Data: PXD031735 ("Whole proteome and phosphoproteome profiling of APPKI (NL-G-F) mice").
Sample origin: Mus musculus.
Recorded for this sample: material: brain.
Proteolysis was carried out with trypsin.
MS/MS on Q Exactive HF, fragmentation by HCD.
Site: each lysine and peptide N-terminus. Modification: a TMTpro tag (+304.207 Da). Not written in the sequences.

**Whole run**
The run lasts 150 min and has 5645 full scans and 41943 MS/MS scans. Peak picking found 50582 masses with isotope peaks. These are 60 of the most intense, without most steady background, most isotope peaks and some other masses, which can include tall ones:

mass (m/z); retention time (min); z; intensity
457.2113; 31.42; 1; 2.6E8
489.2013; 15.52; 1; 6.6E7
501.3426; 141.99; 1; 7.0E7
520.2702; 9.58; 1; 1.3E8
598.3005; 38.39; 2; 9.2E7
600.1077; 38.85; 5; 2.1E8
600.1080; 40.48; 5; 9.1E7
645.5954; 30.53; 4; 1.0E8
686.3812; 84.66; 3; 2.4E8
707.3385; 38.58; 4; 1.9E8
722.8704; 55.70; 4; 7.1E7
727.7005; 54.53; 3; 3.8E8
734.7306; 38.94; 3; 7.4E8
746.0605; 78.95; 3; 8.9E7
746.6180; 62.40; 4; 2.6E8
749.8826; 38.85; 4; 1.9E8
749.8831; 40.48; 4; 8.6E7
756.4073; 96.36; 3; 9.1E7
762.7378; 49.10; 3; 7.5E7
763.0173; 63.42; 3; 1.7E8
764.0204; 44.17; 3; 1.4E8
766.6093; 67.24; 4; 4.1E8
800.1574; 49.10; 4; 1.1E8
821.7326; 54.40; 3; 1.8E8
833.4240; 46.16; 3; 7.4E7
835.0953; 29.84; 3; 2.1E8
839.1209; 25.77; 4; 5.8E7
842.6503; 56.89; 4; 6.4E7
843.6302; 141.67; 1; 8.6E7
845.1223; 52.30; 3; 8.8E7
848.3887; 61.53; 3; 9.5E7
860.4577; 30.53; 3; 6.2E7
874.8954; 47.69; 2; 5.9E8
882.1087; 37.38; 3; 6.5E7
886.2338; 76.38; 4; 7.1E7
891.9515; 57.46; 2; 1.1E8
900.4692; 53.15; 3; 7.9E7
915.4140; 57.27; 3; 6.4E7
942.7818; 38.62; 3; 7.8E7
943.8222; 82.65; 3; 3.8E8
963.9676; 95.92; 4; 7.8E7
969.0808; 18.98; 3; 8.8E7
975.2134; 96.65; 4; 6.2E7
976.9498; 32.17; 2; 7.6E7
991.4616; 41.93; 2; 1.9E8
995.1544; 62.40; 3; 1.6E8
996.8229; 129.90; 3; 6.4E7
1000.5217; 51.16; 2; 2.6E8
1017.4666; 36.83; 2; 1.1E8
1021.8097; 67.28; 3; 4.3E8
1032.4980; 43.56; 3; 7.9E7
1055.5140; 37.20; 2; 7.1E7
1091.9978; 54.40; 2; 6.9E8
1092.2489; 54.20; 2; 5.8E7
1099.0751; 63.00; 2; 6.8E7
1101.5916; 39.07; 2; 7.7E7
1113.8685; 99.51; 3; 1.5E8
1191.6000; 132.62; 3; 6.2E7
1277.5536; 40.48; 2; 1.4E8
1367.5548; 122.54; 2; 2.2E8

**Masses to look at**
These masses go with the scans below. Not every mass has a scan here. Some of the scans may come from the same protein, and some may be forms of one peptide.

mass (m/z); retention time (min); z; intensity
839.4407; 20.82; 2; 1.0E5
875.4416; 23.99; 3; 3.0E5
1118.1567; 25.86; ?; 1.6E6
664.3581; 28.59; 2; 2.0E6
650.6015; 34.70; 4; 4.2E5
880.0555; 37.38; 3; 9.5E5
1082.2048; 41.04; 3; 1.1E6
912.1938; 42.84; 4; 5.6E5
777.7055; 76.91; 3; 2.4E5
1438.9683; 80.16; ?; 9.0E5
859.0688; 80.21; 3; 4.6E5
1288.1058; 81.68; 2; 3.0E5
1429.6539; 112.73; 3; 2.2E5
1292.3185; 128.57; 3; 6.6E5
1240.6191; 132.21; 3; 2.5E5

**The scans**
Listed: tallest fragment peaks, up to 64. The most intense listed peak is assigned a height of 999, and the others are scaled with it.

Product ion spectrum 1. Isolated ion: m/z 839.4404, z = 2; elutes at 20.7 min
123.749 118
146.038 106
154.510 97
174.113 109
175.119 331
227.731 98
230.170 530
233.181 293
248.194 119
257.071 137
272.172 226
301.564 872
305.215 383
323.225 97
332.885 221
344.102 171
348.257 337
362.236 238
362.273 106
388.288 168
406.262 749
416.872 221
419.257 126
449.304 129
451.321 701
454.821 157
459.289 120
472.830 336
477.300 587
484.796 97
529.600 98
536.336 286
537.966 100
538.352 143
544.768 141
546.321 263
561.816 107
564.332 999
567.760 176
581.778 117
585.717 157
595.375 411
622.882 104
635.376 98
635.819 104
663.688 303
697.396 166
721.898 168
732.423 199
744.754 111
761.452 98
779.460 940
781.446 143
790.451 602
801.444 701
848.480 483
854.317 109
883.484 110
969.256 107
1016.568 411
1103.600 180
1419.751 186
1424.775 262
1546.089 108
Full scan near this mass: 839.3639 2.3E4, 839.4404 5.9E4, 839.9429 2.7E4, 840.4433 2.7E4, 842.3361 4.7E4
Matched peaks:
- 305.22: cleaved tag
- 406.26: b(1)
- 449.30: a(2)
- 451.32: y(1)
- 459.29: b(2)-H2O
- 477.30: b(2)
- 536.34: a(3)
- 538.35: y(2)
- 546.32: b(3)-H2O
- 564.33: b(3)
- 595.38: y(3)
- 732.42: b(5)
- 761.45: y(5)-H2O
- 779.46: y(5)
- 790.45: precursor-H3PO4(2+)
- 801.44: b(6)-H3PO4
- 848.48: y(6)-H3PO4
- 1016.57: y(8)-H3PO4
- 1103.60: y(9)-H3PO4
Call: TASPAS(ph)PSGSK
Conf.: confident
Not ruled out: none

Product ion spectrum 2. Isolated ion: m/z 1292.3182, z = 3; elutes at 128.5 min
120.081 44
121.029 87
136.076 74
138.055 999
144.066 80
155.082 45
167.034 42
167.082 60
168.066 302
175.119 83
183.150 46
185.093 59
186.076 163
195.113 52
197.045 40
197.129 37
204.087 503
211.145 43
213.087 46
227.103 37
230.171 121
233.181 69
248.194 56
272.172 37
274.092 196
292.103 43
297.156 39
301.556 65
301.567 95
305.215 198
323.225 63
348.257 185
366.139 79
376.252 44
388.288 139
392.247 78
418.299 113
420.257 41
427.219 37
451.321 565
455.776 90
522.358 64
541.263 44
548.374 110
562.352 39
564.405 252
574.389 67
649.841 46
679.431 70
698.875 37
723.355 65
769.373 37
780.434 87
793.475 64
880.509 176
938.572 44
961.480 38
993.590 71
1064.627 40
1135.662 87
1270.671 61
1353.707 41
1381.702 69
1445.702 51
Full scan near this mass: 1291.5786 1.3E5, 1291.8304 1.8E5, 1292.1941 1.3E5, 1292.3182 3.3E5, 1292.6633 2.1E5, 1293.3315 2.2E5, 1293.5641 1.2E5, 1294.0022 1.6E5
Matched peaks:
- 136.08: imm(Y)
- 305.22: cleaved tag
- 427.22: internal PSLE
- 451.32: y(1)
- 541.26: internal PSLEN
- 564.41: y(2)
- 649.84: b(10)-H3PO4(2+)
- 679.43: y(3)
- 723.36: b(11)-H3PO4(2+)
- 780.43: b(4)-H2O
- 793.48: y(4)
- 880.51: y(5)
- 993.59: y(6)
- 1064.63: y(7)
- 1135.66: y(8)
- 1445.70: b(11)-H3PO4
Call: RSYSSSSGS(ph)LM(ox)PSLENLDLSQVAAISNDLK with an M+1 precursor
Conf.: unlikely
Not ruled out: RSYSSSS(ph)GSLM(ox)PSLENLDLSQVAAISNDLK with an M+1 precursor, unlikely; RSYS(ph)SSSGSLM(ox)PSLENLDLSQVAAISNDLK with an M+1 precursor, unlikely; RSYSSS(ph)SGSLM(ox)PSLENLDLSQVAAISNDLK with an M+1 precursor, unlikely
The doubt is over which residue is modified.

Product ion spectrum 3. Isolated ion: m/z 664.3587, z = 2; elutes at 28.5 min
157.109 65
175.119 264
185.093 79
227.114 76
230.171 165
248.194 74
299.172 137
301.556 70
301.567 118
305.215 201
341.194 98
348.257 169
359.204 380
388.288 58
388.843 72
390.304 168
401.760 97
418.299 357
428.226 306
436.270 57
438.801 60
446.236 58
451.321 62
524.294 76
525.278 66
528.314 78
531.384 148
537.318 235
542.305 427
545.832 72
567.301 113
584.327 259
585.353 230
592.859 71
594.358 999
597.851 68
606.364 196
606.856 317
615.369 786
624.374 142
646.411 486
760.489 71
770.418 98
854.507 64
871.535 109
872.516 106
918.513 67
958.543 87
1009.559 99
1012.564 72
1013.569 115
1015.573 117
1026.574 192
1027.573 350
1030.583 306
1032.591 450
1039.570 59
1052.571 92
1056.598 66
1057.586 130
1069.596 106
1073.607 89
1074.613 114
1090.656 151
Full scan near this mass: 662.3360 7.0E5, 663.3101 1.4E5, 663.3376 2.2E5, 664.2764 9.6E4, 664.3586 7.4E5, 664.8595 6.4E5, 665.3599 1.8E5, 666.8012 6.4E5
Matched peaks:
- 157.11: y(1)-H2O
- 175.12: y(1)
- 305.22: cleaved tag
- 341.19: y(3)-H2O
- 359.20: y(3)
- 390.30: a(1)
- 401.76: b(4)(2+)
- 418.30: b(1)
- 428.23: y(4)-H3PO4
- 436.27: b(5)-H3PO4(2+)
- 528.31: b(7)-H3PO4(2+)
- 531.38: b(2)
- 584.33: y(5)-H3PO4
- 615.37: precursor-H3PO4(2+)
- 646.41: b(3)
- 871.54: b(5)-H3PO4
Call: LLDRS(ph)PSR
Conf.: confident
Not ruled out: none

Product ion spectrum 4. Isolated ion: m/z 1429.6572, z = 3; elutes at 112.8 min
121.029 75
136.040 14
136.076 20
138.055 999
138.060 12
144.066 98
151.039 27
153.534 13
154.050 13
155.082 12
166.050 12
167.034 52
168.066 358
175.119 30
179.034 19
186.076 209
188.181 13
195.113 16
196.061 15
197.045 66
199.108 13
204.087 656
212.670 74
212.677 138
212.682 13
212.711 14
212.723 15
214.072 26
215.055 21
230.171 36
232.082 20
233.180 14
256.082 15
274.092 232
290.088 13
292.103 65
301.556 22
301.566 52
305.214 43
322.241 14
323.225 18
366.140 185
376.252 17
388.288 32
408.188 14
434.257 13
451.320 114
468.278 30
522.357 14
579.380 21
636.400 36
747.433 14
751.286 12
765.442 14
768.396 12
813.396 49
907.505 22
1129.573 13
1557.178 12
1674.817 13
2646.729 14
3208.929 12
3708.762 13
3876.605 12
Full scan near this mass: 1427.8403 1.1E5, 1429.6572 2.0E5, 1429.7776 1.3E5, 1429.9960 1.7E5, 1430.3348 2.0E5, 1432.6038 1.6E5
Matched peaks: -
Call: no confident match

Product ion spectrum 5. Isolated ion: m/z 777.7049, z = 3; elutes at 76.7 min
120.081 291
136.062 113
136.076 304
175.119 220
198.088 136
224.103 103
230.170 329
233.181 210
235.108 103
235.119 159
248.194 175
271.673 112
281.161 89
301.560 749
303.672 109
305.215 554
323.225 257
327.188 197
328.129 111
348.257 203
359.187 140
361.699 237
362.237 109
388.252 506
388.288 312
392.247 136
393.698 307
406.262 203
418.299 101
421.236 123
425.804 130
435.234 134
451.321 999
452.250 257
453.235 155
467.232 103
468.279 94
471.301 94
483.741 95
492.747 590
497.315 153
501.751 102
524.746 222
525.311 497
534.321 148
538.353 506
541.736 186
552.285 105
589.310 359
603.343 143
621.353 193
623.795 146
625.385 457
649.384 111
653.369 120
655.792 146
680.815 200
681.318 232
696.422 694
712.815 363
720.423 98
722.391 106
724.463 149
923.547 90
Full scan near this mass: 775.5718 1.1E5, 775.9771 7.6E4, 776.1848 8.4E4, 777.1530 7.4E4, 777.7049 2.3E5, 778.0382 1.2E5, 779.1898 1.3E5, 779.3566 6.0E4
Matched peaks:
- 120.08: imm(F)
- 305.22: cleaved tag
- 359.19: b(3)(2+)
- 393.70: b(4)-H3PO4(2+)
- 451.32: y(1)
- 452.25: b(1)
- 467.23: b(5)-H3PO4(2+)
- 524.75: b(6)-H3PO4(2+)
- 525.31: b(2)-CH4SO
- 538.35: y(2)
- 589.31: b(2)
- 625.39: y(3)
- 653.37: b(3)-CH4SO
- 655.79: b(8)-H3PO4(2+)
- 696.42: y(4)
- 712.82: b(10)-H3PO4(2+)
- 923.55: y(7)
Call: M(ox)HQS(ph)FDFDGGIASSK
Conf.: confident
Not ruled out: none

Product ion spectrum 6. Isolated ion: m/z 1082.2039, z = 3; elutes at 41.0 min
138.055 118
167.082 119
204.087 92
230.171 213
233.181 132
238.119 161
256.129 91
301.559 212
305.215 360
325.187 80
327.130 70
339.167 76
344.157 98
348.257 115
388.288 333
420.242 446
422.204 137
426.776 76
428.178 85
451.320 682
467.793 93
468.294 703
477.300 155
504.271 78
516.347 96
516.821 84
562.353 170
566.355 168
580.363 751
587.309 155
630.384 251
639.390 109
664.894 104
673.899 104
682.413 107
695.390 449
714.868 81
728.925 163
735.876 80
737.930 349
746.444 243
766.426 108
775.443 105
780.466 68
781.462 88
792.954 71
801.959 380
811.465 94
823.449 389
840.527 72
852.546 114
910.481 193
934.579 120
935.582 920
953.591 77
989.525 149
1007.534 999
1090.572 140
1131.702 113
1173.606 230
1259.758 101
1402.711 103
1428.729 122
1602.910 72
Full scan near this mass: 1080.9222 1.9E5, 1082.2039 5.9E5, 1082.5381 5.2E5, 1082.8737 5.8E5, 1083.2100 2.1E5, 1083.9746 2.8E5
Matched peaks:
- 238.12: internal PSA-H2O
- 256.13: internal PSA
- 305.22: cleaved tag
- 325.19: internal PVQ
- 344.16: internal QSQ
- 420.24: b(1)
- 426.78: b(2)(2+)
- 428.18: internal PSGAD
- 451.32: y(1)
- 468.29: b(3)-H3PO4(2+)
- 504.27: y(7)(2+)
- 516.82: b(4)-H3PO4(2+)
- 562.35: y(2)-H2O
- 566.36: b(5)-H3PO4(2+)
- 580.36: y(2)
- 630.38: b(6)-H3PO4(2+)
- 673.90: b(7)-H3PO4(2+)
- 695.39: y(3)
- 737.93: b(8)-H3PO4(2+)
- 766.43: y(4)
- 801.96: b(9)-H3PO4(2+)
- 823.45: y(5)
- 852.55: b(2)
- 910.48: y(6)
- 935.58: b(3)-H3PO4
- 989.53: y(7)-H2O
- 1007.53: y(7)
- 1090.57: y(8)-H3PO4
- 1131.70: b(5)-H3PO4
- 1259.76: b(6)-H3PO4
- 1602.91: b(9)-H3PO4
Call: DKT(ph)PVQSQQPSATT(ph)PSGADEK
Conf.: probable
Not ruled out: none

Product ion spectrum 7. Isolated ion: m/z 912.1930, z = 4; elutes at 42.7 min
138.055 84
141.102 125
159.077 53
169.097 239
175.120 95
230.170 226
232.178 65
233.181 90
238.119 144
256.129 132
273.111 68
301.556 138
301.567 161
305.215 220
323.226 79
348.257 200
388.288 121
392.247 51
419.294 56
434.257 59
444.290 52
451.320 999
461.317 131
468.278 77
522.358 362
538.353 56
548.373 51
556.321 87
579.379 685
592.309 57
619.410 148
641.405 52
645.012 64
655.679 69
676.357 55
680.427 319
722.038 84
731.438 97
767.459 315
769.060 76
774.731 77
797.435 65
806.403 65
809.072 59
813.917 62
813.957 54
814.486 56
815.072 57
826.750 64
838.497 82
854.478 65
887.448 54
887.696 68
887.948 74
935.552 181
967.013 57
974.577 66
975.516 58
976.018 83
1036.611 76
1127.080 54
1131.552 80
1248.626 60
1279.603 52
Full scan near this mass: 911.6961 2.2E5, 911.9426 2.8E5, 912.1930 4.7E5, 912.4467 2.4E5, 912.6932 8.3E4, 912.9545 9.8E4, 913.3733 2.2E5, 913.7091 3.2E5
Matched peaks:
- 141.10: internal PA-CO
- 159.08: internal AS
- 169.10: internal PA
- 238.12: internal PAS-H2O
- 256.13: internal PAS
- 305.22: cleaved tag
- 451.32: y(1)
- 461.32: b(1)
- 468.28: y(7)(2+)
- 522.36: y(2)
- 556.32: b(7)(2+)
- 579.38: y(3)
- 641.41: b(3)-H2O
- 680.43: y(4)
- 767.46: y(5)
- 838.50: y(6)
- 935.55: y(7)
- 974.58: b(6)
Call: RPTPAFHSSRTSLAGDTS(ph)NSSS(ph)PASTGAK with an M+2 precursor
Conf.: unlikely
Not ruled out: RPTPAFHSSRTSLAGDTSNS(ph)SS(ph)PASTGAK with an M+2 precursor, unlikely; RPTPAFHSSRTSLAGDTSNSS(ph)S(ph)PASTGAK with an M+2 precursor, unlikely; RPTPAFHSSRTSLAGDT(ph)SNSSS(ph)PASTGAK with an M+2 precursor, unlikely
The doubt is over which residue is modified.

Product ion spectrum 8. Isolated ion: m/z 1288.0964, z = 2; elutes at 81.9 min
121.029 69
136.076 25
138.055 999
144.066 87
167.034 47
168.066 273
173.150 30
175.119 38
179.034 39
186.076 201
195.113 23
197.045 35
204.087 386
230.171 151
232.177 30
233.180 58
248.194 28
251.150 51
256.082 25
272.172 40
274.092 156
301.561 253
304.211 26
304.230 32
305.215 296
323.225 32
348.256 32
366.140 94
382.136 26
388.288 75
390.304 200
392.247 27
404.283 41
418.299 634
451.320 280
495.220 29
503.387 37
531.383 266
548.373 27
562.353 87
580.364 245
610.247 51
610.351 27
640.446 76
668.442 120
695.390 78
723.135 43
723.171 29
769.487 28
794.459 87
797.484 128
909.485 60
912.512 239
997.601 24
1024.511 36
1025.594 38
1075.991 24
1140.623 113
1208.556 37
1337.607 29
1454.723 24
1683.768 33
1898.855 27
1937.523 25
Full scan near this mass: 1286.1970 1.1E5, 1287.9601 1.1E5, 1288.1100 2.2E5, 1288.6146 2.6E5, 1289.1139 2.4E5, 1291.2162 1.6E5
Matched peaks:
- 251.15: internal LH
- 305.22: cleaved tag
- 382.14: internal HED
- 390.30: a(1)
- 418.30: b(1)
- 451.32: y(1)
- 495.22: internal LHED
- 503.39: a(2)
- 531.38: b(2)
- 562.35: y(2)-H2O
- 580.36: y(2)
- 640.45: a(3)
- 668.44: b(3)
- 695.39: y(3)
- 769.49: a(4)
- 794.46: y(4)
- 797.48: b(4)
- 909.49: y(5)
- 912.51: b(5)
- 997.60: a(6)
- 1024.51: y(6)
- 1025.59: b(6)
- 1140.62: b(7)
- 1208.56: y(8)-H3PO4
- 1337.61: y(9)-H3PO4
- 1683.77: b(12)-H3PO4
Call: LLHEDLDES(ph)DDDVDEK
Conf.: probable
Not ruled out: none

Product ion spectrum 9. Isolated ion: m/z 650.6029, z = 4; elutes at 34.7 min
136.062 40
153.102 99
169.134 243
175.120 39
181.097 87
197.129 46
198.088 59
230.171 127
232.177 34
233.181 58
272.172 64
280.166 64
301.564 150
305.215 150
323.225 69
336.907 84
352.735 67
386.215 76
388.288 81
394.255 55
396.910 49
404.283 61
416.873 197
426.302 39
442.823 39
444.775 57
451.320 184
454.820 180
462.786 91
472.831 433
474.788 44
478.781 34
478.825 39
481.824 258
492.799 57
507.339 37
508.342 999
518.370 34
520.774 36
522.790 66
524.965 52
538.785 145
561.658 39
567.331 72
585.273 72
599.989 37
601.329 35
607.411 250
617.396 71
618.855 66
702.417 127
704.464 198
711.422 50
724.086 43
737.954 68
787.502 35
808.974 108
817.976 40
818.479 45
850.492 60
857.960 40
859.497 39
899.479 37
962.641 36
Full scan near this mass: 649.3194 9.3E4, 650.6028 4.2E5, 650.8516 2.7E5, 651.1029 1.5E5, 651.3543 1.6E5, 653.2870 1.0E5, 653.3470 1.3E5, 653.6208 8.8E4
Matched peaks:
- 305.22: cleaved tag
- 352.74: y(4)(2+)
- 394.26: y(5)-H3PO4(2+)
- 451.32: y(1)
- 481.82: b(3)-H3PO4(2+)
- 508.34: y(2)
- 607.41: y(3)
- 702.42: b(7)-H3PO4(2+)
- 704.46: y(4)
- 787.50: y(5)-H3PO4
- 808.97: b(9)-H3PO4(2+)
- 857.96: b(9)(2+)
- 899.48: b(10)-H3PO4(2+)
- 962.64: b(3)-H3PO4
Call: KRS(ph)PTENVNT(ph)PVGK
Conf.: confident
Not ruled out: none

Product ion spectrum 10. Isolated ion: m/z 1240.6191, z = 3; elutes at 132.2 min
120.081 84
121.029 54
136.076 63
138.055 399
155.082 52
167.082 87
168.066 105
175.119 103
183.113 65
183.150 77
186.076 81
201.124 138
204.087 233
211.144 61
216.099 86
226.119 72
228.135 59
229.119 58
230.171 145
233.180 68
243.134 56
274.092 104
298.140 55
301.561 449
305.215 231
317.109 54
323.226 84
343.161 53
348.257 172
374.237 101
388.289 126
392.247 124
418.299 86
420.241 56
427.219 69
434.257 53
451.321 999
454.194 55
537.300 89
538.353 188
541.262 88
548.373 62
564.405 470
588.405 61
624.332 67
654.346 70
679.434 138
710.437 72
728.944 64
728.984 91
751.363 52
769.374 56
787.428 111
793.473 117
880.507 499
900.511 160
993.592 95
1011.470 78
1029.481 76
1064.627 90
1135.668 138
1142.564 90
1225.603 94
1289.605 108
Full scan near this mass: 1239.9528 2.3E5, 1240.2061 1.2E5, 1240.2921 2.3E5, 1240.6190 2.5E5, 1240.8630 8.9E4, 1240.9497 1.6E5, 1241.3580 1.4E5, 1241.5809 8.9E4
Matched peaks:
- 136.08: imm(Y)
- 305.22: cleaved tag
- 317.11: internal SND
- 343.16: internal NLD
- 392.25: b(1)
- 427.22: internal PSLE
- 451.32: y(1)
- 537.30: b(2)-H2O
- 541.26: internal PSLEN
- 564.41: y(2)
- 624.33: b(3)-H3PO4
- 654.35: internal PSLENL
- 679.43: y(3)
- 793.47: y(4)
- 880.51: y(5)
- 993.59: y(6)
- 1029.48: b(8)-H3PO4
- 1064.63: y(7)
- 1135.67: y(8)
- 1142.56: b(9)-H3PO4
- 1289.61: b(10)-H3PO4
Call: SYS(ph)SSSGSLM(ox)PSLENLDLSQVAAISNDLK with an M+2 precursor
Conf.: unlikely
Not ruled out: SYSS(ph)SSGSLM(ox)PSLENLDLSQVAAISNDLK with an M+2 precursor, unlikely; SYSSS(ph)SGSLM(ox)PSLENLDLSQVAAISNDLK with an M+2 precursor, unlikely; SYSSSS(ph)GSLM(ox)PSLENLDLSQVAAISNDLK with an M+2 precursor, unlikely
The doubt is over which residue is modified.

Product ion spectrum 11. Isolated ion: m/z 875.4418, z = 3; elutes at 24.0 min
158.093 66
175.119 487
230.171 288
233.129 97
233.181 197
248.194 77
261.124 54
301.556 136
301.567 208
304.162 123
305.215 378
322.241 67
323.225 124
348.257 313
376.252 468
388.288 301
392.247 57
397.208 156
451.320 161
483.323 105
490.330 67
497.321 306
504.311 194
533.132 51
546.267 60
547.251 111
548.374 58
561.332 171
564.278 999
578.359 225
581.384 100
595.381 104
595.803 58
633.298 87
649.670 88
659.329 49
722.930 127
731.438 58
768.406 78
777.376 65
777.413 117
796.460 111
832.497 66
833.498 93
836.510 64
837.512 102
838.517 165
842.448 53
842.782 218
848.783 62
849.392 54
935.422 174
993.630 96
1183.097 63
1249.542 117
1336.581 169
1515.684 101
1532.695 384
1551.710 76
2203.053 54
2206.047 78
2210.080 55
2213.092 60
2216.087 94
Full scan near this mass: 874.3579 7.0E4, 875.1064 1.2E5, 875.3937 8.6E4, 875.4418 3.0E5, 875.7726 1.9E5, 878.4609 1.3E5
Matched peaks:
- 158.09: y(1)-NH3
- 175.12: y(1)
- 233.13: internal PY-CO
- 261.12: internal PY
- 304.16: y(2)
- 305.22: cleaved tag
- 348.26: a(1)
- 376.25: b(1)
- 490.33: internal GK
- 497.32: b(4)(2+)
- 504.31: b(2)
- 546.27: y(4)-H2O
- 547.25: y(4)-NH3
- 561.33: b(3)
- 564.28: y(4)
- 595.38: b(6)(2+)
- 633.30: y(5)-H3PO4
- 722.93: b(9)-NH3(2+)
- 731.44: b(9)(2+)
- 842.45: precursor-H3PO4(3+)
- 842.78: precursor-H3PO4(3+) 13C
- 935.42: y(8)-H3PO4
- 993.63: b(4)
- 1249.54: y(11)-H3PO4
- 1336.58: y(12)-H3PO4
- 1532.70: y(14)-H3PO4
Call: AQGKPVSGQESSQS(ph)PYER with an M+1 precursor
Conf.: probable
Not ruled out: none

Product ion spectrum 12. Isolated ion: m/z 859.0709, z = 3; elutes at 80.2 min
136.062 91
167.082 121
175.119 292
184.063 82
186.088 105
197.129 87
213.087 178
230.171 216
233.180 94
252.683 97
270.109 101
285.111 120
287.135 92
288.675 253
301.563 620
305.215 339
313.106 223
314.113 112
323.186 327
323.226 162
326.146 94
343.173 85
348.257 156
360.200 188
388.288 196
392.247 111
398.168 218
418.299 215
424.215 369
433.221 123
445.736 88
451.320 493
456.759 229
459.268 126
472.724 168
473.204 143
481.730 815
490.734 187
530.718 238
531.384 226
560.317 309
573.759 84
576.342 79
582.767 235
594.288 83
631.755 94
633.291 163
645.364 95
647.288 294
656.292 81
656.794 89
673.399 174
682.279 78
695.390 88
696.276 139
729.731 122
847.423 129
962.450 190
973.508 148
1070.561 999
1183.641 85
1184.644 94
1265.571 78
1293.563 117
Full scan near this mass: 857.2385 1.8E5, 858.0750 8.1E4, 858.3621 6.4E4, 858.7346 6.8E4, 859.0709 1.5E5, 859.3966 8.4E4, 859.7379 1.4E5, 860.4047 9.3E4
The same neutral mass as scan 8, at another charge, but 2 min earlier. The peaks in common include that scan's b(1), b(2), y(1) and y(3).
Matched peaks:
- 305.22: cleaved tag
- 418.30: b(1)
- 451.32: y(1)
- 456.76: b(5)(2+)
- 531.38: b(2)
- 682.28: y(14)(3+)
- 695.39: y(3)
Call: LLHEDLDES(ph)DDDVDEK
Conf.: probable
Not ruled out: none

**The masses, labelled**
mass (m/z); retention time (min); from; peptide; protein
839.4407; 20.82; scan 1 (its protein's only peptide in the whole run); TASPAS(ph)PSGSK; Sh2d3c (rests on one peptide)
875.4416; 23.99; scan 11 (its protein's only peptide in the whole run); AQGKPVSGQESSQS(ph)PYER with an M+1 precursor; Sec31a (rests on one peptide)
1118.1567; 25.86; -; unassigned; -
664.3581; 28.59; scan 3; LLDRS(ph)PSR; Cdkl5
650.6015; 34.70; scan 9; KRS(ph)PTENVNT(ph)PVGK; Madd
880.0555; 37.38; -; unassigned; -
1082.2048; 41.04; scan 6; DKT(ph)PVQSQQPSATT(ph)PSGADEK; Psmd2
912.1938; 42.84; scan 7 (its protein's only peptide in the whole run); RPTPAFHSSRTSLAGDTS(ph)NSSS(ph)PASTGAK with an M+2 precursor (only a guess); Macf1, if the peptide is right (rests on one peptide)
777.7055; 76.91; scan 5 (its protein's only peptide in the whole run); M(ox)HQS(ph)FDFDGGIASSK; Prickle2 (rests on one peptide)
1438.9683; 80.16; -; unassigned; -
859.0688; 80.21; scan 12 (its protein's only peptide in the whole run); LLHEDLDES(ph)DDDVDEK; Asap2 (rests on one peptide)
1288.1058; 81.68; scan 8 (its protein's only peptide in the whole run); LLHEDLDES(ph)DDDVDEK; Asap2 (rests on one peptide)
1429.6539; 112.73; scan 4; unassigned; -
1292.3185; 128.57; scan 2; RSYSSSSGS(ph)LM(ox)PSLENLDLSQVAAISNDLK with an M+1 precursor (only a guess); Nefl, if the peptide is right
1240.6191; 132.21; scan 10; SYS(ph)SSSGSLM(ox)PSLENLDLSQVAAISNDLK with an M+2 precursor (only a guess); Nefl, if the peptide is right